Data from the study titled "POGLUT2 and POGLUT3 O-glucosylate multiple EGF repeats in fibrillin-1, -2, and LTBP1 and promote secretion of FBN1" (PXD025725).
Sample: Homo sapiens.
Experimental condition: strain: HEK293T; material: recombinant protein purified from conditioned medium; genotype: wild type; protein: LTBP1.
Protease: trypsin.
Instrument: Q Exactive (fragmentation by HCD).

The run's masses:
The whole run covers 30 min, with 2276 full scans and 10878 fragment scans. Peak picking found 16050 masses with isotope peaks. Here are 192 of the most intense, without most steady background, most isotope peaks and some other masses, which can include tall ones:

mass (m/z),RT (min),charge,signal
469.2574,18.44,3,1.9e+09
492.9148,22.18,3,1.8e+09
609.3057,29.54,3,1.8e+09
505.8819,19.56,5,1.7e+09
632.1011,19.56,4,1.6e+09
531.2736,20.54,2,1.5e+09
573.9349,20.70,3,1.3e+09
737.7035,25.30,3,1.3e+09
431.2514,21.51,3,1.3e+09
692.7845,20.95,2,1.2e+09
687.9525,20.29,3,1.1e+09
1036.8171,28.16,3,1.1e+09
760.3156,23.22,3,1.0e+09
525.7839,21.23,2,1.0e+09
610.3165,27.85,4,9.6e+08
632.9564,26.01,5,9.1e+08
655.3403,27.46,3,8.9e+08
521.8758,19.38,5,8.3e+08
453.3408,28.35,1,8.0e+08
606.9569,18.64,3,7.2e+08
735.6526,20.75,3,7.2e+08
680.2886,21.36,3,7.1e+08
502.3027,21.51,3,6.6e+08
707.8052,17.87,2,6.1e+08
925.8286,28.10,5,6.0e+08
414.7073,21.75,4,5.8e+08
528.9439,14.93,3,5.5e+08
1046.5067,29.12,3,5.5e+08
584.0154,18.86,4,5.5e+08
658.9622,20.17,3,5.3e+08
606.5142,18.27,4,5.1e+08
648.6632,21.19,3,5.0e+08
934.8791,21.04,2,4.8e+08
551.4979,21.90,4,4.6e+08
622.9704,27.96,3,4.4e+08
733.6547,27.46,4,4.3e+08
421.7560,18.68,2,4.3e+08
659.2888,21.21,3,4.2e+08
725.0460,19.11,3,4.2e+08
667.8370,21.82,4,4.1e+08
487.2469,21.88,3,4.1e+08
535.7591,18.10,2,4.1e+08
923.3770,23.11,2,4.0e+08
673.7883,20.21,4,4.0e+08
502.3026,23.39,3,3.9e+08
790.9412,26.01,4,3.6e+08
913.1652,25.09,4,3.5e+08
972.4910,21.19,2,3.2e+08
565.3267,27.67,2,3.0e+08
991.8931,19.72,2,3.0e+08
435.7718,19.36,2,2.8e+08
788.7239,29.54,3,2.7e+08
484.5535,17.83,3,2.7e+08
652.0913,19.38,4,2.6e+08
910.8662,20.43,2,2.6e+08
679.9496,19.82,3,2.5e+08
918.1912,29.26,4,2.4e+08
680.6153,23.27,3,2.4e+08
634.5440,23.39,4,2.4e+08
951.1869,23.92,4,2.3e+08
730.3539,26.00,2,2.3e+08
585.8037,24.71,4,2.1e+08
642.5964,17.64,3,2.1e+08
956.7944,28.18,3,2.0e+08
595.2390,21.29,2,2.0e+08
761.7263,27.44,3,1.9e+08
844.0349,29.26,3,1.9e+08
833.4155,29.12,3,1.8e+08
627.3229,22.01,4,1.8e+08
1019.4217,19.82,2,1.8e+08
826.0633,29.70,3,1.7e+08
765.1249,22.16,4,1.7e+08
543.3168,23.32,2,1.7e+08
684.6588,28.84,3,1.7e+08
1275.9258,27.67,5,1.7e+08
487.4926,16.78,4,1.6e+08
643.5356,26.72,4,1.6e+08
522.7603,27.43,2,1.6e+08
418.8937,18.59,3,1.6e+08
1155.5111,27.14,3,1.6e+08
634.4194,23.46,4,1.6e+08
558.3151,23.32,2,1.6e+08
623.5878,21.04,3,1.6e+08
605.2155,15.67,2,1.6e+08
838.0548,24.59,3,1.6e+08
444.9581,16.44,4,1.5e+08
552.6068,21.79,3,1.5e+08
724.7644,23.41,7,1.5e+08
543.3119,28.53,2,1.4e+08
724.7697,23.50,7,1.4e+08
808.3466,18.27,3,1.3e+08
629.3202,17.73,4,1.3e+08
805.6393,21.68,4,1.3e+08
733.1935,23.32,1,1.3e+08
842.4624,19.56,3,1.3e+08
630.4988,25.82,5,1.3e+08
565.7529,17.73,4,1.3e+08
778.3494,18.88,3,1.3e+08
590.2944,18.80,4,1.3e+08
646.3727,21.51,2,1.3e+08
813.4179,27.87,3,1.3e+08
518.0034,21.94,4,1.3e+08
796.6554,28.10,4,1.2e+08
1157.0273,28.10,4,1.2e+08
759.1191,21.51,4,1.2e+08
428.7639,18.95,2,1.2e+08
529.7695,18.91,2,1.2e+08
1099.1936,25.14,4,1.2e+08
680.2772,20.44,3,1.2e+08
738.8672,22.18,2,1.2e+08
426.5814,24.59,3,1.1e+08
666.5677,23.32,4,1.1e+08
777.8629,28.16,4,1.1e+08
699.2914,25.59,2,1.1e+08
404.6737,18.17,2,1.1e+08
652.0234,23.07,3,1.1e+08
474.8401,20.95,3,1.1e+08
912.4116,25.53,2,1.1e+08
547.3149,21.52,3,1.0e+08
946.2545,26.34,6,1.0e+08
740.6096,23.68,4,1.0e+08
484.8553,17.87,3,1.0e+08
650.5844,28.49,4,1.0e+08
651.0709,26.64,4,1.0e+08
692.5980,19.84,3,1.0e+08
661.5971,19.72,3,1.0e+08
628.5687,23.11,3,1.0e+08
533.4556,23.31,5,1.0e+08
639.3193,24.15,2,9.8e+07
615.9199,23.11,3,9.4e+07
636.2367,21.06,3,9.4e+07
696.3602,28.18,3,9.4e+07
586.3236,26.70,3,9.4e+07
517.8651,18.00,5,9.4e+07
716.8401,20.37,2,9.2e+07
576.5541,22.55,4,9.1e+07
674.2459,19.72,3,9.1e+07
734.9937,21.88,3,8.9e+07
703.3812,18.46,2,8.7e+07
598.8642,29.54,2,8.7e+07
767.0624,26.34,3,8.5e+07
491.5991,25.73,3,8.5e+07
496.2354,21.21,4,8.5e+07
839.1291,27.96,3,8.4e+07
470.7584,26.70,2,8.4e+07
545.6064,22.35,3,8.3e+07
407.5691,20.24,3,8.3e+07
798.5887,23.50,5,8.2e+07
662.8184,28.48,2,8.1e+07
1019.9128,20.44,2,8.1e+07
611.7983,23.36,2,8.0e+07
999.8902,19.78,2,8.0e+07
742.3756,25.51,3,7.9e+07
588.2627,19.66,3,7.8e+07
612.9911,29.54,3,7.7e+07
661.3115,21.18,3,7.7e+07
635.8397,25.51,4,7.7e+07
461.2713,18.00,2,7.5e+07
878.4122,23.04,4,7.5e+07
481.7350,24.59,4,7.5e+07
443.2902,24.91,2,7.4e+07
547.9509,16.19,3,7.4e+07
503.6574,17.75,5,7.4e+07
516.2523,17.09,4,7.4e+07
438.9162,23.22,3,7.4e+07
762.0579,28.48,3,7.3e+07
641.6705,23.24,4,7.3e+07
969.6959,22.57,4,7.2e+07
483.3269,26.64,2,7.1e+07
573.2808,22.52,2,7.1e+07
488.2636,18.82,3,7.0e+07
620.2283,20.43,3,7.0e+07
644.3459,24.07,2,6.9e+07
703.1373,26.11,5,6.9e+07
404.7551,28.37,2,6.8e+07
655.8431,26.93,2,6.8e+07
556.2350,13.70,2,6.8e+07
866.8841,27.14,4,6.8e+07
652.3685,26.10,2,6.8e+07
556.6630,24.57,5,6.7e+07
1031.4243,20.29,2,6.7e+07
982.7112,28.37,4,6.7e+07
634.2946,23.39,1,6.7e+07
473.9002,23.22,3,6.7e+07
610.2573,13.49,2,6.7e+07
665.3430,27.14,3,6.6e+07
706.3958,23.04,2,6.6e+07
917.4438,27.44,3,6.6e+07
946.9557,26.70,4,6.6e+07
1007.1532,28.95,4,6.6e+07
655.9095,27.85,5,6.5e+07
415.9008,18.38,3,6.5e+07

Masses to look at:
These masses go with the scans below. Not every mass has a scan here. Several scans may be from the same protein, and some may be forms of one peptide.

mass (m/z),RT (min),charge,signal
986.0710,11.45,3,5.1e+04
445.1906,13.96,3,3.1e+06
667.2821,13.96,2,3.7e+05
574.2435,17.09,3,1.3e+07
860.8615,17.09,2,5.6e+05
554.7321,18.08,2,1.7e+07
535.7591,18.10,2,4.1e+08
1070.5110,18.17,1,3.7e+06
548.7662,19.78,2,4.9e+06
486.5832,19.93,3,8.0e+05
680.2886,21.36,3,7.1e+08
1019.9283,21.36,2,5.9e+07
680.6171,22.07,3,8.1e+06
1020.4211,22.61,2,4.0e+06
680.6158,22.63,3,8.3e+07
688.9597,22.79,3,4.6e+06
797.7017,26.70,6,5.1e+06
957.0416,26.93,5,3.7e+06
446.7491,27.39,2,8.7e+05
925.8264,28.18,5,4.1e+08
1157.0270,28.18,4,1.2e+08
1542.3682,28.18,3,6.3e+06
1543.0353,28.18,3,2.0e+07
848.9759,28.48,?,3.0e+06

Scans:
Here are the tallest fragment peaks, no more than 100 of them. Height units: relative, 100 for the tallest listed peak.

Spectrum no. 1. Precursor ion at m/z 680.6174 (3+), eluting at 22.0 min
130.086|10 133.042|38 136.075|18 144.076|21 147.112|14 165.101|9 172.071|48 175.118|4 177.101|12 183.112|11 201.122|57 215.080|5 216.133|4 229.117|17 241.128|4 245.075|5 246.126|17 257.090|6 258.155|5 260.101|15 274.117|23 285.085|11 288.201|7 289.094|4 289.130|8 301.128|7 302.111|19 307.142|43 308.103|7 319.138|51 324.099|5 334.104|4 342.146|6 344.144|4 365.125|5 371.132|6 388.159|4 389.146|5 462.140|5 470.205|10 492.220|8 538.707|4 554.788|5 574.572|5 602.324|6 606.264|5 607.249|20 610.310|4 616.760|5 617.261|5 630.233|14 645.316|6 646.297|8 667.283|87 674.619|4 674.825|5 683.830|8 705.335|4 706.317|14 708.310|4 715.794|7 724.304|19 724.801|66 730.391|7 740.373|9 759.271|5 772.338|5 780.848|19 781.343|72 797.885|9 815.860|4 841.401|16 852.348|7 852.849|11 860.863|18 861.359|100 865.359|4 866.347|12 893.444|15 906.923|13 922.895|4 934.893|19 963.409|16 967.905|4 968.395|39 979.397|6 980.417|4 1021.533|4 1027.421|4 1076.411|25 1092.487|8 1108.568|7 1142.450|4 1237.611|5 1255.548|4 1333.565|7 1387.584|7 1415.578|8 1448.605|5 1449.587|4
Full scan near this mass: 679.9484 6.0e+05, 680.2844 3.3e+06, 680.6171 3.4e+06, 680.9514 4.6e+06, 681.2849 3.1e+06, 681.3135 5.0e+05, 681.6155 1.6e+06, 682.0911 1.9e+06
Peaks accounted for: 147.112 [y1 +K], 307.142 [y2 +C(cam)], 470.205 [y3 +Y], 630.233 [y4 +C(cam)], 759.271 [y5 +E], 1076.411 [y8 +PGY], 538.707 [y8(2+)], 616.760 [y9(2+) +R], 1333.565 [y10 +T], 667.283 [y10(2+)], 1448.605 [y11 +N(deam)], 724.801 [y11(2+)], 781.343 [y12(2+) +L], 861.359 [y13(2+) +C(cam)], 574.572 [y13(3+)], 934.893 [y14(2+) +F], 963.409 [y15(2+) +G], 172.071 [b2 +NG], 319.138 [b3 +F], 130.086 [y1-17], 289.130 [y2-18], 371.132 [y5-18(2+)], 715.794 [y11-18(2+)], 772.338 [y12-18(2+)], 852.348 [y13-18(2+)], 852.849 [y13-17(2+)], 301.128 [b3-18], 302.111 [b3-17], 462.140 [b4-17], 144.076 [a2], 674.619 [parent-18(3+)], 201.122 [internal LN(deam)-28], 229.117 [internal LN(deam)], 258.155 [internal TR], 308.103 [internal FC(cam)], 324.099 [internal C(cam)Y], 365.125 [internal GFC(cam)], 389.146 [internal C(cam)LN(deam)], 133.042 [imm. C(cam)], 136.075 [imm. Y], 617.261 [y9(2+) iso1]
Best hit: NGFC(cam)LN(deam)TRPGYEC(cam)YC(cam)K
Probability: 98%
Protein: Latent-transforming growth factor beta-binding protein 1 (LTBP1, Q14766)

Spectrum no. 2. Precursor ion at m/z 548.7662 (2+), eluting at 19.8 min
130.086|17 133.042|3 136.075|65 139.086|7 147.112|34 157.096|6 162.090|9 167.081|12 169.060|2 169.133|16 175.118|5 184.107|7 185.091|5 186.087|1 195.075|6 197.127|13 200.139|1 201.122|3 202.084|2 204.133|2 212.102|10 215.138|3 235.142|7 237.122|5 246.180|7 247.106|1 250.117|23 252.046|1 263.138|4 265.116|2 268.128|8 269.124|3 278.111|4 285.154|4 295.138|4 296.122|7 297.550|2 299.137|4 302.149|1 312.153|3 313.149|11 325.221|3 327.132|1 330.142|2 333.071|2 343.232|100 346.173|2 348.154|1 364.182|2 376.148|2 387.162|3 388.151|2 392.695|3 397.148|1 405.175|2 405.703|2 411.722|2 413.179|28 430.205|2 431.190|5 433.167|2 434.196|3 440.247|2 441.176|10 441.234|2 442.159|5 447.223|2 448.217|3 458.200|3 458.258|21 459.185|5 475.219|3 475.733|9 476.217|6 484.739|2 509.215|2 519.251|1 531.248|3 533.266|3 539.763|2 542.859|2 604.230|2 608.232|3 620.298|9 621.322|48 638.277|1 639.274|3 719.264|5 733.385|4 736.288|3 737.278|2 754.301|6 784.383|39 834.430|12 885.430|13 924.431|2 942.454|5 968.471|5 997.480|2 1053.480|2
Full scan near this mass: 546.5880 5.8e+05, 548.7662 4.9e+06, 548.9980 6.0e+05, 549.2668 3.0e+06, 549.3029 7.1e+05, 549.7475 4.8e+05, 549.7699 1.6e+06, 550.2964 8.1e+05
Peaks accounted for: 147.112 [y1 +K], 246.180 [y2 +V], 343.232 [y3 +P], 458.258 [y4 +D], 621.322 [y5 +Y], 784.383 [y6 +Y], 392.695 [y6(2+)], 885.430 [y7 +T], 942.454 [y8 +G], 212.102 [b2 +(+26)-QG], 313.149 [b3 +T], 639.274 [b5 +YY], 754.301 [b6 +D], 130.086 [y1-17], 325.221 [y3-18], 440.247 [y4-18], 441.234 [y4-17], 195.075 [b2-17], 295.138 [b3-18], 296.122 [b3-17], 458.200 [b4-18], 459.185 [b4-17], 736.288 [b6-18], 737.278 [b6-17], 184.107 [a2], 285.154 [a3], 539.763 [parent-18(2+)], 169.133 [internal PV-28], 197.127 [internal PV], 237.122 [internal TY-28], 247.106 [internal TY-18], 265.116 [internal TY], 299.137 [internal YY-28], 312.153 [internal DPV], 327.132 [internal YY], 376.148 [internal YDP], 442.159 [internal YYD], 475.219 [internal YDPV], 136.075 [imm. Y]
Best hit: (+26)-QGTYYDPVK
Probability: 85%
Protein: Latent-transforming growth factor beta-binding protein 1 (LTBP1, Q14766)

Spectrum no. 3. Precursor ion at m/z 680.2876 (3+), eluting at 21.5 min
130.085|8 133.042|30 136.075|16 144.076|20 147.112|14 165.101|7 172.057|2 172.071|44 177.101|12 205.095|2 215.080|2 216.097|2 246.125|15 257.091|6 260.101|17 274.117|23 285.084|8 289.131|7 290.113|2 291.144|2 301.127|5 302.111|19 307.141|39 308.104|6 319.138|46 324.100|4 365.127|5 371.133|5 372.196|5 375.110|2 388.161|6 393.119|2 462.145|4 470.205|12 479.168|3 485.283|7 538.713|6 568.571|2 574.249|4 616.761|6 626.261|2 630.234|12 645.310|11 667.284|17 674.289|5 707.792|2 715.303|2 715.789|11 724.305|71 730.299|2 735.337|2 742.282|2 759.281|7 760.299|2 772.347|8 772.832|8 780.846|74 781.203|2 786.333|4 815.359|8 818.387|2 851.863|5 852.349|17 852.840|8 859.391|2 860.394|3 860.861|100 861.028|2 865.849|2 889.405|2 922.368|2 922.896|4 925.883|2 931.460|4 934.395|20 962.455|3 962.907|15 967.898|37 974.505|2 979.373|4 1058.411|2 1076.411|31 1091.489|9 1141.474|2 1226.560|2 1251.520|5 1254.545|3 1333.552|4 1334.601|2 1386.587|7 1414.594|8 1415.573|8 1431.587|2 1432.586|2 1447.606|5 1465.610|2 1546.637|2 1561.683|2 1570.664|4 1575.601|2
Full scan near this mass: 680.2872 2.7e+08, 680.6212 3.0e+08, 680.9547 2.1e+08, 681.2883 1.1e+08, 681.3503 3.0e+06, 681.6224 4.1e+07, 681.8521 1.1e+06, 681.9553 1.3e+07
Against scan 1, the neutral mass is about 0.99 Da lighter. The peaks in common include scan 1's y3, y4, y5, y8, y8(2+), y9(2+), y10 and y10(2+). Shifted by that mass, divided by the ion's charge: scan 1's y11 to 1447.606, y11(2+) to 724.305, y12(2+) to 780.846, y13(2+) to 860.861, y14(2+) to 934.395.
Peaks accounted for: 147.112 [y1 +K], 307.141 [y2 +C(cam)], 470.205 [y3 +Y], 630.234 [y4 +C(cam)], 759.281 [y5 +E], 1076.411 [y8 +PGY], 538.713 [y8(2+)], 616.761 [y9(2+) +R], 1333.552 [y10 +T], 667.284 [y10(2+)], 1447.606 [y11 +N], 724.305 [y11(2+)], 780.846 [y12(2+) +L], 860.861 [y13(2+) +C(cam)], 934.395 [y14(2+) +F], 962.907 [y15(2+) +G], 172.071 [b2 +NG], 319.138 [b3 +F], 479.168 [b4 +C(cam)], 130.085 [y1-17], 289.131 [y2-18], 290.113 [y2-17], 371.133 [y5-18(2+)], 1058.411 [y8-18], 715.303 [y11-18(2+)], 715.789 [y11-17(2+)], 851.863 [y13-18(2+)], 852.349 [y13-17(2+)], 925.883 [y14-17(2+)], 301.127 [b3-18], 302.111 [b3-17], 462.145 [b4-17], 144.076 [a2], 291.144 [a3], 674.289 [parent-18(3+)], 177.101 [internal GF-28], 205.095 [internal GF], 216.097 [internal NT], 308.104 [internal FC(cam)], 324.100 [internal C(cam)Y], 365.127 [internal GFC(cam)], 372.196 [internal NTR], 388.161 [internal C(cam)LN], 485.283 [internal LNTR], 133.042 [imm. C(cam)], 136.075 [imm. Y]
Best hit: NGFC(cam)LNTRPGYEC(cam)YC(cam)K
Probability: 99%
Protein: Latent-transforming growth factor beta-binding protein 1 (LTBP1, Q14766)

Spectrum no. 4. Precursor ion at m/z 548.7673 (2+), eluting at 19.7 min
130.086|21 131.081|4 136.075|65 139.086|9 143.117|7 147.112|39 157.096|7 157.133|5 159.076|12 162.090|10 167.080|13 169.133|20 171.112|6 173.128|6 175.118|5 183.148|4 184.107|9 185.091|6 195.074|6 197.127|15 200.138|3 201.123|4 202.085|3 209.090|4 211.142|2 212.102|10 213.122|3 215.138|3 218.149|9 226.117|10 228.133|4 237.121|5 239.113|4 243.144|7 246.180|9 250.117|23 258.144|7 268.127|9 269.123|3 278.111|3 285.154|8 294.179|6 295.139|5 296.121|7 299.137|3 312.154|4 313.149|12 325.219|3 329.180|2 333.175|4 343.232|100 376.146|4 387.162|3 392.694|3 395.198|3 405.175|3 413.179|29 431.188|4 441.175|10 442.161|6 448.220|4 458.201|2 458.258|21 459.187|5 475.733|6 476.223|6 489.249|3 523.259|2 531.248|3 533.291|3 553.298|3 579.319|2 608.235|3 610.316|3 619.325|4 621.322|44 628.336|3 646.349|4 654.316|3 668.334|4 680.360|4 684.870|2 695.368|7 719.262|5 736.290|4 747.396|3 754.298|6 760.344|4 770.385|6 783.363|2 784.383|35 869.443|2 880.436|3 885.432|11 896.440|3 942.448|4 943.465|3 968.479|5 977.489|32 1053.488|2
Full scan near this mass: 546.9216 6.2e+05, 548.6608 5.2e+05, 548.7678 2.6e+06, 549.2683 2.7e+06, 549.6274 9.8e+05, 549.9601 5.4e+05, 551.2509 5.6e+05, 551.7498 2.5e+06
The same precursor as scan 2 and at about the same time. The peaks in common include that scan's y2, y3, y4, y5, y6, y6(2+), y7 and y8.
Peaks accounted for: 147.112 [y1 +K], 246.180 [y2 +V], 343.232 [y3 +P], 458.258 [y4 +D], 621.322 [y5 +Y], 784.383 [y6 +Y], 392.694 [y6(2+)], 885.432 [y7 +T], 942.448 [y8 +G], 212.102 [b2 +(+26)-QG], 313.149 [b3 +T], 754.298 [b6 +YYD], 130.086 [y1-17], 325.219 [y3-18], 195.074 [b2-17], 295.139 [b3-18], 296.121 [b3-17], 458.201 [b4-18], 459.187 [b4-17], 736.290 [b6-18], 184.107 [a2], 285.154 [a3], 131.081 [internal GT-28], 159.076 [internal GT], 169.133 [internal PV-28], 197.127 [internal PV], 312.154 [internal DPV], 376.146 [internal YDP], 442.161 [internal YYD], 136.075 [imm. Y]
Best hit: (+26)-QGTYYDPVK
Probability: 85%
Protein: Latent-transforming growth factor beta-binding protein 1 (LTBP1, Q14766)

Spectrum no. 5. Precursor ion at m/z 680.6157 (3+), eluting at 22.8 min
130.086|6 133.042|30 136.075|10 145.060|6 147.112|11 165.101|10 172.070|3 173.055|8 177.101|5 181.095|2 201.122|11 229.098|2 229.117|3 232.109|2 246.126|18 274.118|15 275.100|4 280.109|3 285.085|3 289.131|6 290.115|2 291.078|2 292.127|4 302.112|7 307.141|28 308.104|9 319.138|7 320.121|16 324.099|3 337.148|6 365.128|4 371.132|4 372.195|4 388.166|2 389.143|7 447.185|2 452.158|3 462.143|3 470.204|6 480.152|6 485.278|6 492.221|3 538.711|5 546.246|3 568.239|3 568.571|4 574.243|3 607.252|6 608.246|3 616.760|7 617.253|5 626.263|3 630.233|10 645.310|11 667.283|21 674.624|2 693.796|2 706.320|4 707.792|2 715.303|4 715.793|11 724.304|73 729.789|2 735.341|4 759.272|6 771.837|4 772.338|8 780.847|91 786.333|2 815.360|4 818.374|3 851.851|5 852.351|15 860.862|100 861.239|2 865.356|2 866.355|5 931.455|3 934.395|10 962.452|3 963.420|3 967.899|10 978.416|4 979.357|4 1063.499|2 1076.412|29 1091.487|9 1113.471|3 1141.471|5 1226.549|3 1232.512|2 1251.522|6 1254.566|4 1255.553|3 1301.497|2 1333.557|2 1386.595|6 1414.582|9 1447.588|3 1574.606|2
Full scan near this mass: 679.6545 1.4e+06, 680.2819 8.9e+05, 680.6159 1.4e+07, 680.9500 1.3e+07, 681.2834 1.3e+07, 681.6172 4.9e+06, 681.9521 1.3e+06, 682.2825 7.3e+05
The same precursor as scan 1. A modification may sit on another residue here, which would move the fragments between the two sites. Recurring here: that scan's y3, y4, y5, y8, y8(2+), y9(2+), y10 and y10(2+).
Peaks accounted for: 147.112 [y1 +K], 307.141 [y2 +C(cam)], 470.204 [y3 +Y], 630.233 [y4 +C(cam)], 759.272 [y5 +E], 979.357 [y7 +GY], 1076.412 [y8 +P], 538.711 [y8(2+)], 1232.512 [y9 +R], 616.760 [y9(2+)], 1333.557 [y10 +T], 667.283 [y10(2+)], 1447.588 [y11 +N], 724.304 [y11(2+)], 780.847 [y12(2+) +L], 860.862 [y13(2+) +C(cam)], 574.243 [y13(3+)], 934.395 [y14(2+) +F], 173.055 [b2 +N(deam)G], 320.121 [b3 +F], 480.152 [b4 +C(cam)], 130.086 [y1-17], 289.131 [y2-18], 290.115 [y2-17], 371.132 [y5-18(2+)], 608.246 [y9-17(2+)], 715.303 [y11-18(2+)], 715.793 [y11-17(2+)], 771.837 [y12-18(2+)], 772.338 [y12-17(2+)], 851.851 [y13-18(2+)], 852.351 [y13-17(2+)], 302.112 [b3-18], 462.143 [b4-18], 145.060 [a2], 292.127 [a3], 452.158 [a4], 246.126 [internal C(cam)L-28], 274.118 [internal C(cam)L], 280.109 [internal FC(cam)-28], 308.104 [internal FC(cam)], 324.099 [internal C(cam)Y], 365.128 [internal GFC(cam)], 372.195 [internal NTR], 447.185 [internal PGYE], 485.278 [internal LNTR], 133.042 [imm. C(cam)], 136.075 [imm. Y]
Best hit: N(deam)GFC(cam)LNTRPGYEC(cam)YC(cam)K
Probability: 98%
Protein: Latent-transforming growth factor beta-binding protein 1 (LTBP1, Q14766)

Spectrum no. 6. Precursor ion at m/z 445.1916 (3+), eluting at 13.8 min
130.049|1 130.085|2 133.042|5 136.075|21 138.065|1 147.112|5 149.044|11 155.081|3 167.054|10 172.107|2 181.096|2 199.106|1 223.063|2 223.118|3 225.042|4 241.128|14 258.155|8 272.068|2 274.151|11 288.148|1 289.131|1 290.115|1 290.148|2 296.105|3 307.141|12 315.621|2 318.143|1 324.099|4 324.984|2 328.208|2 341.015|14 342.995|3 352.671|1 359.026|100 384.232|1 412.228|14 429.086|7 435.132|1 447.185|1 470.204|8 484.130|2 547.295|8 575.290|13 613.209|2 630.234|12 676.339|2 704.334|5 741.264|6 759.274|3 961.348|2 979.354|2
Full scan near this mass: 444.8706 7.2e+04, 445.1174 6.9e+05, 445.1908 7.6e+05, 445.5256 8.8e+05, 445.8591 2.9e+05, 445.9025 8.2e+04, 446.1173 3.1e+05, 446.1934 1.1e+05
Relative to scan 3, this peptide measures about 705.29 Da lighter. Shared peaks include that scan's y1, y2, y3, y4 and y5.
Peaks accounted for: 147.112 [y1 +K], 307.141 [y2 +C(cam)], 470.204 [y3 +Y], 630.234 [y4 +C(cam)], 315.621 [y4(2+)], 759.274 [y5 +E], 979.354 [y7 +GY], 258.155 [b2 +TR], 412.228 [b4 +PG], 575.290 [b5 +Y], 288.148 [b5(2+)], 704.334 [b6 +E], 352.671 [b6(2+)], 130.085 [y1-17], 289.131 [y2-18], 290.115 [y2-17], 613.209 [y4-17], 741.264 [y5-18], 961.348 [y7-18], 241.128 [b2-17], 384.232 [a4], 547.295 [a5], 676.339 [a6], 318.143 [internal PGY], 447.185 [internal PGYE], 484.130 [internal C(cam)YC(cam)], 133.042 [imm. C(cam)], 136.075 [imm. Y]
Best hit: TRPGYEC(cam)YC(cam)K
Probability: 99%
Protein: Latent-transforming growth factor beta-binding protein 1 (LTBP1, Q14766)

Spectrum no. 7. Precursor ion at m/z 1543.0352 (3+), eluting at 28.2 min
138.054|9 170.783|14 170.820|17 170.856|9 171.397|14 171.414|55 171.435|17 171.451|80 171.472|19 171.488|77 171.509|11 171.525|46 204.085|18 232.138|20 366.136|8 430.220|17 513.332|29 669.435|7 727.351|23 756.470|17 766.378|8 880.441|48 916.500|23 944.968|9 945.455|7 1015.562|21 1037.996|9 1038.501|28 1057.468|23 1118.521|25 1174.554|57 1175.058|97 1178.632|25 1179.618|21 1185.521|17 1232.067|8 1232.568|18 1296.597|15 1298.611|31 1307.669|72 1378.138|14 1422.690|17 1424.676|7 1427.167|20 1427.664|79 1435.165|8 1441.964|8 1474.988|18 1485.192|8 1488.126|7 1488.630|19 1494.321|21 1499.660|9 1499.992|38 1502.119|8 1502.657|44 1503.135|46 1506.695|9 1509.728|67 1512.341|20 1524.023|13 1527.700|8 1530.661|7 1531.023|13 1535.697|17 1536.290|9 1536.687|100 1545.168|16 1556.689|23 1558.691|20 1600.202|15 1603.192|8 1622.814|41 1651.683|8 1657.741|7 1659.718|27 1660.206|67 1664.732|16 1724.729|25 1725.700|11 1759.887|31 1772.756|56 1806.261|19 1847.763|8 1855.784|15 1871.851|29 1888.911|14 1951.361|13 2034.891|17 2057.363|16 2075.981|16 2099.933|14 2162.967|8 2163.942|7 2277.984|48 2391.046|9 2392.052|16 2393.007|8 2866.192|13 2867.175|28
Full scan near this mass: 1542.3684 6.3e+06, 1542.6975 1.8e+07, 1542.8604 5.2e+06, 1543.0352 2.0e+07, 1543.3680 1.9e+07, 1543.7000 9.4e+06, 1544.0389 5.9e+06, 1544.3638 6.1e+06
Peaks accounted for: 513.332 [y5], 669.435 [y6 +R], 756.470 [y7 +S], 916.500 [y8 +C(cam)], 1015.562 [y9 +V], 1178.632 [y10 +Y], 1307.669 [y11 +E], 1422.690 [y12 +D], 1509.728 [y13 +S], 1622.814 [y14 +L], 1759.887 [y15 +H], 880.441 [y15(2+)], 1888.911 [y16 +E], 944.968 [y16(2+)], 1037.996 [y17(2+) +W], 1174.554 [y19(2+) +LC(cam)], 1232.067 [y20(2+) +D], 1296.597 [y21(2+) +Q(deam)], 1378.138 [y22(2+) +Y], 1485.192 [y24(2+) +DV], 1535.697 [y25(2+) +T], 1600.202 [y26(2+) +E], 1664.732 [y27(2+) +E], 430.220 [b3 +C(cam)IR], 727.351 [b6 +PAE], 1057.468 [b9 +SNE], 1185.521 [b10 +Q], 1298.611 [b11 +I], 1427.664 [b12 +E], 1556.689 [b13 +E], 1657.741 [b14 +T], 1772.756 [b15 +D], 1871.851 [b16 +V], 2034.891 [b17 +Y], 2163.942 [b18 +Q(deam)], 2392.052 [b20 +DL], 2867.175 [b23 +C(cam)WE], 1502.657 [b24(2+) +H], 1660.206 [b27(2+) +LSD], 1724.729 [b28(2+) +E], 1806.261 [b29(2+) +Y], 1855.784 [b30(2+) +V], 2057.363 [b33(2+) +C(cam)SR], 1651.683 [b27-17(2+)], 1536.687 [parent-18(3+)], 1038.501 [y17(2+) iso1], 1175.058 [y19(2+) iso1], 1232.568 [y20(2+) iso1]
Best hit: C(cam)IRPAESNEQIEETDVYQ(deam)DLC(cam)WEHLSDEYVC(cam)SRPLVGK selected as M+1
Probability: 60%
Other candidates: C(cam)IRPAESNEQIEETDVYQDLC(cam)WEHLSDEYVC(cam)SRPLVGK selected as M+2 [30%]
The extra dalton could be deamidation or an isotope peak.
Protein: Latent-transforming growth factor beta-binding protein 1 (LTBP1, Q14766)

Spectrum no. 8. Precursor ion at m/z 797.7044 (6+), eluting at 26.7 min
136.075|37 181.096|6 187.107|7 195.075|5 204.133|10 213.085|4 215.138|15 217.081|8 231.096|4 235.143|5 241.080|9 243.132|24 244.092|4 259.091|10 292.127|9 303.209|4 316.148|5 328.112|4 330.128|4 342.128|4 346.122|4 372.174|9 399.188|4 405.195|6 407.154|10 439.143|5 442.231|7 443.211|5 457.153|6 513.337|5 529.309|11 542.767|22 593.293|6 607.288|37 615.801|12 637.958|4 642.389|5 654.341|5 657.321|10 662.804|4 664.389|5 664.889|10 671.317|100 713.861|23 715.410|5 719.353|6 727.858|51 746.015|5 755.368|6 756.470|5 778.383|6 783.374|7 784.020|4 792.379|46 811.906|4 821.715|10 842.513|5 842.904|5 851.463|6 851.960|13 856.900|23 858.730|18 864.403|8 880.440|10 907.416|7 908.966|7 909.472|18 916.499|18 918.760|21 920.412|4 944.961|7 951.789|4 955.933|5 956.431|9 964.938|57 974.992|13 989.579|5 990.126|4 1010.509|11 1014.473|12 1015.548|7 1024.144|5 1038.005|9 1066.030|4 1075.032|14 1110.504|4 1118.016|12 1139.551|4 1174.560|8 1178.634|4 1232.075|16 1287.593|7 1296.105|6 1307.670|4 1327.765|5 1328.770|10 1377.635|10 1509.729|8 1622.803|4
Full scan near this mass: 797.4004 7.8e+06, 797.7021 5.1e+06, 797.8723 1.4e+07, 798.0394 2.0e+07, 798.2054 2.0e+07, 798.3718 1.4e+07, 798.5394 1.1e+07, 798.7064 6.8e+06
Peaks accounted for: 204.133 [y2 +GK], 513.337 [y5 +PLV], 756.470 [y7 +SR], 916.499 [y8 +C(cam)], 1178.634 [y10 +YV], 1307.670 [y11 +E], 654.341 [y11(2+)], 1509.729 [y13 +SD], 755.368 [y13(2+)], 1622.803 [y14 +L], 811.906 [y14(2+)], 880.440 [y15(2+) +H], 944.961 [y16(2+) +E], 1038.005 [y17(2+) +W], 1118.016 [y18(2+) +C(cam)], 1174.560 [y19(2+) +L], 783.374 [y19(3+)], 1232.075 [y20(2+) +D], 821.715 [y20(3+)], 1296.105 [y21(2+) +Q], 864.403 [y21(3+)], 1377.635 [y22(2+) +Y], 918.760 [y22(3+)], 990.126 [y24(3+) +DV], 442.231 [b7(2+)], 542.767 [b9(2+) +SN], 607.288 [b10(2+) +E], 405.195 [b10(3+)], 671.317 [b11(2+) +Q], 727.858 [b12(2+) +I], 792.379 [b13(2+) +E], 856.900 [b14(2+) +E], 907.416 [b15(2+) +T], 964.938 [b16(2+) +D], 1014.473 [b17(2+) +V], 187.107 [y2-17], 1287.593 [y21-17(2+)], 662.804 [b11-17(2+)], 719.353 [b12-17(2+)], 955.933 [b16-18(2+)], 956.431 [b16-17(2+)], 213.085 [internal ET-18], 215.138 [internal IE-28], 217.081 [internal ES], 231.096 [internal ET], 241.080 [internal EE-18], 243.132 [internal IE], 244.092 [internal NE], 259.091 [internal EE], 292.127 [internal YQ], 316.148 [internal TDV], 328.112 [internal ETD-18], 346.122 [internal ETD], 372.174 [internal IEE], 407.154 [internal YQD], 136.075 [imm. Y]
Best hit: RC(cam)IRPAESNEQIEETDVYQDLC(cam)WEHLSDEYVC(cam)SRPLVGK
Probability: 99%
Protein: Latent-transforming growth factor beta-binding protein 1 (LTBP1, Q14766)

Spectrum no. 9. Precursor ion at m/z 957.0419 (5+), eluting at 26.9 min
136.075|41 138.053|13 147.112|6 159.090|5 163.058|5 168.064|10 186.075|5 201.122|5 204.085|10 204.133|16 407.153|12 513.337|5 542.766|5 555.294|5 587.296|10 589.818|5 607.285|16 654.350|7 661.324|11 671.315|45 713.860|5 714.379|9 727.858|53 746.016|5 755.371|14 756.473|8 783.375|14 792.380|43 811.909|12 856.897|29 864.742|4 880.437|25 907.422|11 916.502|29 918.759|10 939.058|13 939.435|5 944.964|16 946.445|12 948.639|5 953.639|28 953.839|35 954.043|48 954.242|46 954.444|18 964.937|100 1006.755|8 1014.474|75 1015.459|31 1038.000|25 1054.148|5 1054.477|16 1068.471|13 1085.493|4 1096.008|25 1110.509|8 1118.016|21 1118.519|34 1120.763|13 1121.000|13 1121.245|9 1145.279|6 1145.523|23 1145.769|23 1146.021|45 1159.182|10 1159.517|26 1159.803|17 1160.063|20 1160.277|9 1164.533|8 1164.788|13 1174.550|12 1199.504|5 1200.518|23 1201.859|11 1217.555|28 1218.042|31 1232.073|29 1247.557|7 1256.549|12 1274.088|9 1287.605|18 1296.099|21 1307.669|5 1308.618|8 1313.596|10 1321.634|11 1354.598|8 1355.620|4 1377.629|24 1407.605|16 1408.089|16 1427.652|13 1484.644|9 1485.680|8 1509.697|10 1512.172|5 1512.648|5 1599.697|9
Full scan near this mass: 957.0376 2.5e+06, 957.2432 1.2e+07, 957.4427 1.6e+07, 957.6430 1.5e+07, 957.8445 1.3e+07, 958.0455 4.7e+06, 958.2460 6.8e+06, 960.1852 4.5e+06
The same neutral mass as scan 8, in a different charge state and at about the same time. Shared peaks include scan 8's y17(2+), y18(2+), y19(2+), y19(3+), y20(2+), y21(2+), y22(2+) and y22(3+).
Peaks accounted for: 147.112 [y1 +K], 204.133 [y2 +G], 513.337 [y5 +PLV], 756.473 [y7 +SR], 916.502 [y8 +C(cam)], 589.818 [y10(2+) +YV], 1307.669 [y11 +E], 654.350 [y11(2+)], 755.371 [y13(2+) +SD], 811.909 [y14(2+) +L], 880.437 [y15(2+) +H], 587.296 [y15(3+)], 944.964 [y16(2+) +E], 1038.000 [y17(2+) +W], 1118.016 [y18(2+) +C(cam)], 1174.550 [y19(2+) +L], 783.375 [y19(3+)], 1232.073 [y20(2+) +D], 1296.099 [y21(2+) +Q], 1377.629 [y22(2+) +Y], 918.759 [y22(3+)], 1599.697 [y26(2+)], 542.766 [b9(2+)], 607.285 [b10(2+) +E], 671.315 [b11(2+) +Q], 727.858 [b12(2+) +I], 792.380 [b13(2+) +E], 856.897 [b14(2+) +E], 907.422 [b15(2+) +T], 964.937 [b16(2+) +D], 1014.474 [b17(2+) +V], 1096.008 [b18(2+) +Y], 1217.555 [b20(2+) +QD], 1274.088 [b21(2+) +L], 1201.859 [b29(3+)], 1287.605 [y21-17(2+)], 953.639 [parent-17(5+)], 201.122 [internal LS], 407.153 [internal YQD], 136.075 [imm. Y], 159.090 [imm. W], 953.839 [parent-17(5+) iso1], 954.043 [parent-17(5+) iso2], 954.242 [parent-17(5+) iso3], 1118.519 [y18(2+) iso1]
Best hit: RC(cam)IRPAESNEQIEETDVYQDLC(cam)WEHLSDEYVC(cam)SRPLVGK
Probability: 99%
Protein: Latent-transforming growth factor beta-binding protein 1 (LTBP1, Q14766)

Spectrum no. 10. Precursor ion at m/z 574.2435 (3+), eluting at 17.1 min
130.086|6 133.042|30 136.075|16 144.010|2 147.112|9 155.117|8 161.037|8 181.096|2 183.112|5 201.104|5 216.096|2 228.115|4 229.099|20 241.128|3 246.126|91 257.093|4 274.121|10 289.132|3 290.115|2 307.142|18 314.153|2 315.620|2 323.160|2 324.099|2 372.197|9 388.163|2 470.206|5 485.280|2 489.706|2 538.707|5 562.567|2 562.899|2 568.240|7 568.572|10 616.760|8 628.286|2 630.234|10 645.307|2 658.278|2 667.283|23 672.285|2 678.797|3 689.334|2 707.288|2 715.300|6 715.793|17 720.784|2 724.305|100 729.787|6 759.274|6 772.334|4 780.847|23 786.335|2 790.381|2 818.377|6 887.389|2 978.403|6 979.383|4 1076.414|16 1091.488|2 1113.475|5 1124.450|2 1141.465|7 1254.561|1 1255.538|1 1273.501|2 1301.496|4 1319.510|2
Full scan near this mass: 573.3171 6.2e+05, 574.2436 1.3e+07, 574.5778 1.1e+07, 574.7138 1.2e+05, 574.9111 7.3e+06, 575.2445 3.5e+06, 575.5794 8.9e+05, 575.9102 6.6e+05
Compared with scan 3, the neutral mass is about 318.13 Da lighter. The peaks in common include scan 3's y4, y5, y8, y8(2+), y9(2+), y10(2+), y11(2+) and y12(2+).
Peaks accounted for: 147.112 [y1 +K], 307.142 [y2 +C(cam)], 470.206 [y3 +Y], 630.234 [y4 +C(cam)], 315.620 [y4(2+)], 759.274 [y5 +E], 1076.414 [y8 +PGY], 538.707 [y8(2+)], 616.760 [y9(2+) +R], 667.283 [y10(2+) +T], 724.305 [y11(2+) +N], 780.847 [y12(2+) +L], 274.121 [b2 +C(cam)L], 388.163 [b3 +N], 645.307 [b5 +TR], 323.160 [b5(2+)], 1091.488 [b9], 130.086 [y1-17], 289.132 [y2-18], 290.115 [y2-17], 658.278 [y10-18(2+)], 715.300 [y11-18(2+)], 715.793 [y11-17(2+)], 772.334 [y12-17(2+)], 628.286 [b5-17], 314.153 [b5-18(2+)], 133.042 [a1], 246.126 [a2], 568.240 [parent-18(3+)], 568.572 [parent-17(3+)], 216.096 [internal NT], 324.099 [internal C(cam)Y], 372.197 [internal NTR], 485.280 [internal LNTR], 136.075 [imm. Y]
Best hit: C(cam)LNTRPGYEC(cam)YC(cam)K
Probability: 99%
Protein: Latent-transforming growth factor beta-binding protein 1 (LTBP1, Q14766)

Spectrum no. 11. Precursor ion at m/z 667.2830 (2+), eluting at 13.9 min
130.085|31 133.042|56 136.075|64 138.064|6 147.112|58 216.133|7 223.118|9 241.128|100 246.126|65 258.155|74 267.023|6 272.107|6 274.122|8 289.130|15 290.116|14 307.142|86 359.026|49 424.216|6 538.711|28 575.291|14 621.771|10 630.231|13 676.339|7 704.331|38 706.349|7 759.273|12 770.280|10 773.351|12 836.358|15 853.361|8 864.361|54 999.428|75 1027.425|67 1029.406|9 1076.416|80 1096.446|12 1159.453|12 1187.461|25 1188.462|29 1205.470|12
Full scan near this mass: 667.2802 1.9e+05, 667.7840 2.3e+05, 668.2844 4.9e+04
Same neutral mass as scan 6, in a different charge state and at about the same time. The peaks in common include scan 6's b2, b5, b6, y1, y2, y4 and y5.
Peaks accounted for: 147.112 [y1 +K], 307.142 [y2 +C(cam)], 630.231 [y4 +C(cam)Y], 759.273 [y5 +E], 1076.416 [y8 +PGY], 538.711 [y8(2+)], 258.155 [b2 +TR], 575.291 [b5 +PGY], 704.331 [b6 +E], 864.361 [b7 +C(cam)], 1027.425 [b8 +Y], 1187.461 [b9 +C(cam)], 130.085 [y1-17], 289.130 [y2-18], 290.116 [y2-17], 241.128 [b2-17], 676.339 [a6], 999.428 [a8], 1159.453 [a9], 770.280 [internal PGYEC(cam)Y], 133.042 [imm. C(cam)], 136.075 [imm. Y], 1188.462 [b9 iso1]
Best hit: TRPGYEC(cam)YC(cam)K
Probability: 99%
Protein: Latent-transforming growth factor beta-binding protein 1 (LTBP1, Q14766)

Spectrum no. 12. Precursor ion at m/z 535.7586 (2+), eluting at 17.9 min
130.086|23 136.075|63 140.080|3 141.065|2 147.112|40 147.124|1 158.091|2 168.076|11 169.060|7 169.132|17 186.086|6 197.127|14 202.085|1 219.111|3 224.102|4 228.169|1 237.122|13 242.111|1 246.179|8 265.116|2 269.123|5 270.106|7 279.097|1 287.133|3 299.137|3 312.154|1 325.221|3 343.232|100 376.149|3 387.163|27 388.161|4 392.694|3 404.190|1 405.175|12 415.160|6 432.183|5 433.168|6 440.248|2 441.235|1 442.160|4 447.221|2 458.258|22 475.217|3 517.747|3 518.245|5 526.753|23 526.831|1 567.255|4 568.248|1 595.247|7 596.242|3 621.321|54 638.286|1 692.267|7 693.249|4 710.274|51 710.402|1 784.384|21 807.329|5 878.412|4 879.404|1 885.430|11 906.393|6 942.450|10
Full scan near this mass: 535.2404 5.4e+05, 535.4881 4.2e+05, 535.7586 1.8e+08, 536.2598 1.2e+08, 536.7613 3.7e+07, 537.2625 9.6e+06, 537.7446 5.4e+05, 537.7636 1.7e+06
Against scan 2, the neutral mass is about 26.02 Da lighter. Recurring here: that scan's y2, y3, y4, y5, y6, y6(2+), y7 and y8. Moved by the same mass: scan 2's b2 to 186.086, b3 to 287.133.
Peaks accounted for: 147.112 [y1 +K], 246.179 [y2 +V], 343.232 [y3 +P], 458.258 [y4 +D], 621.321 [y5 +Y], 784.384 [y6 +Y], 392.694 [y6(2+)], 885.430 [y7 +T], 942.450 [y8 +G], 186.086 [b2 +QG], 287.133 [b3 +T], 130.086 [y1-17], 228.169 [y2-18], 325.221 [y3-18], 440.248 [y4-18], 441.235 [y4-17], 168.076 [b2-18], 169.060 [b2-17], 269.123 [b3-18], 270.106 [b3-17], 432.183 [b4-18], 433.168 [b4-17], 595.247 [b5-18], 710.274 [b6-18], 807.329 [b7-18], 906.393 [b8-18], 158.091 [a2], 526.753 [parent-18(2+)], 169.132 [internal PV-28], 197.127 [internal PV], 237.122 [internal TY-28], 265.116 [internal TY], 279.097 [internal YD], 312.154 [internal DPV], 376.149 [internal YDP], 442.160 [internal YYD], 475.217 [internal YDPV], 136.075 [imm. Y]
Best hit: QGTYYDPVK
Probability: 99%
Protein: Latent-transforming growth factor beta-binding protein 1 (LTBP1, Q14766)

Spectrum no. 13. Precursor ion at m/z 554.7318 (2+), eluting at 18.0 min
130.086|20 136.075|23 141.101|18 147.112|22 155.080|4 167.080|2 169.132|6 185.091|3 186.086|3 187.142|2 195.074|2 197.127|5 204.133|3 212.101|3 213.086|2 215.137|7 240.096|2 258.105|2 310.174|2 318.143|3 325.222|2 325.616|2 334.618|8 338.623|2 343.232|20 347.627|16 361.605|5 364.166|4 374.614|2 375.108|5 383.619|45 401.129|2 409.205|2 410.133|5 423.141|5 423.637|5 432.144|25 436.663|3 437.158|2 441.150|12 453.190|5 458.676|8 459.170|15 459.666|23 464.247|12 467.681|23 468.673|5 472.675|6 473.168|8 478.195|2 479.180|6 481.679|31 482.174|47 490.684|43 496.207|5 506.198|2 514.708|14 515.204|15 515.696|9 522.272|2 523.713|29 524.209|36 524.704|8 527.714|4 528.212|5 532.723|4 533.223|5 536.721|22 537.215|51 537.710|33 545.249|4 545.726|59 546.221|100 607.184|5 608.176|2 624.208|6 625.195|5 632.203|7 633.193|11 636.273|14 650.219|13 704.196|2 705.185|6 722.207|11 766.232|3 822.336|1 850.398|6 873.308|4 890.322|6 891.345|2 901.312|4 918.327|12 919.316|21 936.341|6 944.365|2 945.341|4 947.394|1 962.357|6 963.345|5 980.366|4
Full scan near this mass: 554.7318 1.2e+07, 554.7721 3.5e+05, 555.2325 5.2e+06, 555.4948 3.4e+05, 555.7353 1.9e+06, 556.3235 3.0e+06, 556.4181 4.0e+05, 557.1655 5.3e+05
Peaks accounted for: 147.112 [y1 +K], 343.232 [y3 +PV], 496.207 [y4 +D(ca)], 822.336 [y6 +YY], 186.086 [b2 +QG], 766.232 [b6], 962.357 [b8 +PV], 130.086 [y1-17], 325.222 [y3-18], 478.195 [y4-18], 479.180 [y4-17], 240.096 [y4-17(2+)], 453.190 [y7-18(2+)], 945.341 [b8-17], 545.726 [parent-18(2+)], 546.221 [parent-17(2+)], 136.075 [imm. Y]
Best hit: QGTYYDPVK with a calcium ion in place of two protons (+37.947 Da) (unlocalised)
Probability: 30%
Protein: Latent-transforming growth factor beta-binding protein 1 (LTBP1, Q14766), if the peptide is right

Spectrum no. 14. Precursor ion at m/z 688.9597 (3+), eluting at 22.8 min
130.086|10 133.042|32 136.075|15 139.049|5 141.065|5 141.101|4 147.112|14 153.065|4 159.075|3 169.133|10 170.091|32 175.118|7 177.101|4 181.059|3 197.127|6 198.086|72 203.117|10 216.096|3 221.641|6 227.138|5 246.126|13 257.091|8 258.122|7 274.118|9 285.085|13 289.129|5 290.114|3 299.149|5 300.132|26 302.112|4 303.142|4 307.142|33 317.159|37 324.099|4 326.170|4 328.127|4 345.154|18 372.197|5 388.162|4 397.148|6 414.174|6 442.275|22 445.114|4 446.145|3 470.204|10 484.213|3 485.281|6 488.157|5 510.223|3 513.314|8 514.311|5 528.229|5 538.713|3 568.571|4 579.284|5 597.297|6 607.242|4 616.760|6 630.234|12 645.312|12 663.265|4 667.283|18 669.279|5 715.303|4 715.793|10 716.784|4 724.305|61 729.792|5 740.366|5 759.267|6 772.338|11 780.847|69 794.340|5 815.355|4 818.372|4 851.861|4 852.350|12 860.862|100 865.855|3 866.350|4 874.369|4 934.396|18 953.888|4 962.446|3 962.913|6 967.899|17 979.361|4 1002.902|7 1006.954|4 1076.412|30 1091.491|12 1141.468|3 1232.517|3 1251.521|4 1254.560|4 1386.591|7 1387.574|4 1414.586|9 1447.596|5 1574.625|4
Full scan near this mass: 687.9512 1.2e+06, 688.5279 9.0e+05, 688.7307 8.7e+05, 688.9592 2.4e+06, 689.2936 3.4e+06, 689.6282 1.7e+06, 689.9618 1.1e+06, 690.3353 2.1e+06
Relative to scan 3, the neutral mass is about 26.02 Da heavier. Recurring here: that scan's y9(2+), y10(2+), y11, y11(2+), y12(2+), y13(2+), y14(2+) and y15(2+). Moved by the same mass: scan 3's b2 to 198.086, b3 to 345.154.
Peaks accounted for: 147.112 [y1 +K], 307.142 [y2 +C(cam)], 470.204 [y3 +Y], 630.234 [y4 +C(cam)], 979.361 [y7 +GYE], 1076.412 [y8 +P], 538.713 [y8(2+)], 1232.517 [y9 +R], 616.760 [y9(2+)], 667.283 [y10(2+) +T], 1447.596 [y11 +N], 724.305 [y11(2+)], 780.847 [y12(2+) +L], 860.862 [y13(2+) +C(cam)], 934.396 [y14(2+) +F], 962.913 [y15(2+) +G], 141.065 [b1 +(+26)-N], 198.086 [b2 +G], 345.154 [b3 +F], 130.086 [y1-17], 289.129 [y2-18], 290.114 [y2-17], 715.303 [y11-18(2+)], 715.793 [y11-17(2+)], 772.338 [y12-17(2+)], 851.861 [y13-18(2+)], 852.350 [y13-17(2+)], 181.059 [b2-17], 328.127 [b3-17], 488.157 [b4-17], 170.091 [a2], 317.159 [a3], 216.096 [internal NT], 246.126 [internal C(cam)L-28], 274.118 [internal C(cam)L], 324.099 [internal C(cam)Y], 372.197 [internal NTR], 388.162 [internal C(cam)LN], 485.281 [internal LNTR], 133.042 [imm. C(cam)], 136.075 [imm. Y]
Best hit: (+26)-NGFC(cam)LNTRPGYEC(cam)YC(cam)K
Probability: 80%
Protein: Latent-transforming growth factor beta-binding protein 1 (LTBP1, Q14766), if the peptide is right

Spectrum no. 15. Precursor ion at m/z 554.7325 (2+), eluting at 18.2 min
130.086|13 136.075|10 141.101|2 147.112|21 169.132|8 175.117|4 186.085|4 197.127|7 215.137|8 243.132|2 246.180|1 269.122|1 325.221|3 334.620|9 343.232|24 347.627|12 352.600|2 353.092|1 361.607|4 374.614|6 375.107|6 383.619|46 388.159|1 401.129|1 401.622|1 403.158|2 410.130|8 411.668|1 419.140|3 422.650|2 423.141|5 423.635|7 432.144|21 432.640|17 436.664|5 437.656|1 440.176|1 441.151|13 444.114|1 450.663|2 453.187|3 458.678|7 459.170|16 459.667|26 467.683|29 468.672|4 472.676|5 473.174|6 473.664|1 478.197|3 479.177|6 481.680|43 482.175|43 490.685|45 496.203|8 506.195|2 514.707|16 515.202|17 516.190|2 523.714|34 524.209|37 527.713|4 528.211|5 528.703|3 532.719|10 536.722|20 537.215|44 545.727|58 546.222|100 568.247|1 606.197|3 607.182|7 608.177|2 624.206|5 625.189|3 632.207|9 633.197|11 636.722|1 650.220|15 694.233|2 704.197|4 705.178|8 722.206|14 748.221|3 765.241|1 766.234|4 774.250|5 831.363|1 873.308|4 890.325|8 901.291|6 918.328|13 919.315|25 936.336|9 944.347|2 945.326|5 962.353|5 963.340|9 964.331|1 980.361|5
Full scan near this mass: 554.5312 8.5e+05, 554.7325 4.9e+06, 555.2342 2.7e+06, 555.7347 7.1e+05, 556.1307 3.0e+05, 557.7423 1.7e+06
Compared with scan 12, the neutral mass is about 37.95 Da heavier. Recurring here: that scan's b2, y1, y2 and y3. Shifted by that mass, divided by the ion's charge: that scan's y4 to 496.203, y6(2+) to 411.668.
Peaks accounted for: 147.112 [y1 +K], 246.180 [y2 +V], 343.232 [y3 +P], 496.203 [y4 +D(ca)], 411.668 [y6(2+) +YY], 186.085 [b2 +QG], 766.234 [b6], 962.353 [b8 +PV], 130.086 [y1-17], 325.221 [y3-18], 478.197 [y4-18], 479.177 [y4-17], 403.158 [y6-17(2+)], 453.187 [y7-18(2+)], 269.122 [b3-18], 748.221 [b6-18], 944.347 [b8-18], 945.326 [b8-17], 545.727 [parent-18(2+)], 546.222 [parent-17(2+)], 136.075 [imm. Y]
Best hit: QGTYYDPVK + a calcium ion in place of two protons (+37.947 Da) (site open)
Probability: 75%
Protein: Latent-transforming growth factor beta-binding protein 1 (LTBP1, Q14766), if the peptide is right

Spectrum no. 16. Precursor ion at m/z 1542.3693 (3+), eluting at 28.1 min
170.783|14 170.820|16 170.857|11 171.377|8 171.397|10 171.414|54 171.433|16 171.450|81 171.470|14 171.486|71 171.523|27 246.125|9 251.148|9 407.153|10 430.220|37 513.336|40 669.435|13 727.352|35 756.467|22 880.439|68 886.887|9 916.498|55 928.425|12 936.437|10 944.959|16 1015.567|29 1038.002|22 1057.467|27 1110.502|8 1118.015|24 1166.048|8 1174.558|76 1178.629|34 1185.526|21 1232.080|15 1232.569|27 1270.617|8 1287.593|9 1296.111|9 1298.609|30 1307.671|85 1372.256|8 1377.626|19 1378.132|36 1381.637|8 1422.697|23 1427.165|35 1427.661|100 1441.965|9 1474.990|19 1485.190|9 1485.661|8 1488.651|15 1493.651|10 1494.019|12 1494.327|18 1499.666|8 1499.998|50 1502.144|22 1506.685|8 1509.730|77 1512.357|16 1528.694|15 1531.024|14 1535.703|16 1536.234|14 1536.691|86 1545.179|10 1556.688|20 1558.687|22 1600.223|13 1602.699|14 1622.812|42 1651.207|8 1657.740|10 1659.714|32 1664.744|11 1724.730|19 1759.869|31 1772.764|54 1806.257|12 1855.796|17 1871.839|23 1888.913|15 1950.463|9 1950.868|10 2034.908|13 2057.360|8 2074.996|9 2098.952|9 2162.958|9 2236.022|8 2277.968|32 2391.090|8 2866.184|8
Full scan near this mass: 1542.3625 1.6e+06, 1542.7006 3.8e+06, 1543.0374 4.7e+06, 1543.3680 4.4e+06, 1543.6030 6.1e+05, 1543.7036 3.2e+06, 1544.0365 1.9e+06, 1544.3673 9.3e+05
Compared with scan 9, the neutral mass is about 156.09 Da lighter. The peaks in common include that scan's y15(2+), y16(2+), y17(2+), y18(2+), y19(2+), y20(2+), y21(2+) and y22(2+). Moved by the same mass, divided by the ion's charge: that scan's b16(2+) to 886.887 (b15(2+) here).
Peaks accounted for: 513.336 [y5], 669.435 [y6 +R], 756.467 [y7 +S], 916.498 [y8 +C(cam)], 1015.567 [y9 +V], 1178.629 [y10 +Y], 1307.671 [y11 +E], 1422.697 [y12 +D], 1509.730 [y13 +S], 1622.812 [y14 +L], 1759.869 [y15 +H], 880.439 [y15(2+)], 1888.913 [y16 +E], 944.959 [y16(2+)], 2074.996 [y17 +W], 1038.002 [y17(2+)], 1118.015 [y18(2+) +C(cam)], 1174.558 [y19(2+) +L], 1232.080 [y20(2+) +D], 1296.111 [y21(2+) +Q], 1377.626 [y22(2+) +Y], 1427.165 [y23(2+) +V], 430.220 [b3 +C(cam)IR], 727.352 [b6 +PAE], 928.425 [b8 +SN], 1057.467 [b9 +E], 1185.526 [b10 +Q], 1298.609 [b11 +I], 1427.661 [b12 +E], 1556.688 [b13 +E], 1657.740 [b14 +T], 1772.764 [b15 +D], 886.887 [b15(2+)], 1871.839 [b16 +V], 2034.908 [b17 +Y], 2162.958 [b18 +Q], 2277.968 [b19 +D], 1502.144 [b24(2+)], 1558.687 [b25(2+) +L], 1659.714 [b27(2+) +SD], 1166.048 [y19-17(2+)], 1287.593 [y21-17(2+)], 1651.207 [b27-17(2+)], 246.125 [a2], 1270.617 [a11], 1528.694 [a13], 1536.691 [parent-17(3+)], 251.148 [internal HL], 407.153 [internal YQD], 1378.132 [y22(2+) iso1]
Best hit: C(cam)IRPAESNEQIEETDVYQDLC(cam)WEHLSDEYVC(cam)SRPLVGK
Probability: 99%
Protein: Latent-transforming growth factor beta-binding protein 1 (LTBP1, Q14766)

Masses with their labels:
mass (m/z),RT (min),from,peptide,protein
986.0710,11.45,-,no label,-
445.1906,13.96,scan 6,TRPGYEC(cam)YC(cam)K,LTBP1
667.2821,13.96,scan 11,TRPGYEC(cam)YC(cam)K,LTBP1
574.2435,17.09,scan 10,C(cam)LNTRPGYEC(cam)YC(cam)K,LTBP1
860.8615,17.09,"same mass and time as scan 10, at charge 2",C(cam)LNTRPGYEC(cam)YC(cam)K,LTBP1
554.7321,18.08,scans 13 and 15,QGTYYDPVK with a calcium ion in place of two protons (+37.947 Da) (unlocalised) (uncertain),"LTBP1, if the peptide is right"
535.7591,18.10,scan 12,QGTYYDPVK,LTBP1
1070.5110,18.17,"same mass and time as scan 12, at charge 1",QGTYYDPVK,LTBP1
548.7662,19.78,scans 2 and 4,(+26)-QGTYYDPVK,LTBP1
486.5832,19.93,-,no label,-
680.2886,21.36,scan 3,NGFC(cam)LNTRPGYEC(cam)YC(cam)K,LTBP1
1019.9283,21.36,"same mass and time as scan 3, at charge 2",NGFC(cam)LNTRPGYEC(cam)YC(cam)K,LTBP1
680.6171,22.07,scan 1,NGFC(cam)LN(deam)TRPGYEC(cam)YC(cam)K,LTBP1
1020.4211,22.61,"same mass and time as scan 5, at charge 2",N(deam)GFC(cam)LNTRPGYEC(cam)YC(cam)K,LTBP1
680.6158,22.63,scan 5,N(deam)GFC(cam)LNTRPGYEC(cam)YC(cam)K,LTBP1
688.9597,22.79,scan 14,(+26)-NGFC(cam)LNTRPGYEC(cam)YC(cam)K (uncertain),"LTBP1, if the peptide is right"
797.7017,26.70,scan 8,RC(cam)IRPAESNEQIEETDVYQDLC(cam)WEHLSDEYVC(cam)SRPLVGK,LTBP1
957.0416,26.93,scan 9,RC(cam)IRPAESNEQIEETDVYQDLC(cam)WEHLSDEYVC(cam)SRPLVGK,LTBP1
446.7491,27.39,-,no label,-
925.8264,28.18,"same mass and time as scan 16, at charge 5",C(cam)IRPAESNEQIEETDVYQDLC(cam)WEHLSDEYVC(cam)SRPLVGK,LTBP1
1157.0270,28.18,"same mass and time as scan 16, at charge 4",C(cam)IRPAESNEQIEETDVYQDLC(cam)WEHLSDEYVC(cam)SRPLVGK,LTBP1
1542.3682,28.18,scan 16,C(cam)IRPAESNEQIEETDVYQDLC(cam)WEHLSDEYVC(cam)SRPLVGK,LTBP1
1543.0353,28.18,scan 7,C(cam)IRPAESNEQIEETDVYQ(deam)DLC(cam)WEHLSDEYVC(cam)SRPLVGK selected as M+1 (uncertain),LTBP1
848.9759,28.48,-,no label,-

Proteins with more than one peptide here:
- Scans 1, 2, 3, 4, 5, 6, 7, 8, 9, 10, 11, 12 and 16: 6 peptides of Latent-transforming growth factor beta-binding protein 1 (LTBP1, Q14766). These scans cover residues 1438-1462 and 1505-1543 of its 1721 residues. Scans 13, 14 and 15 may belong here too.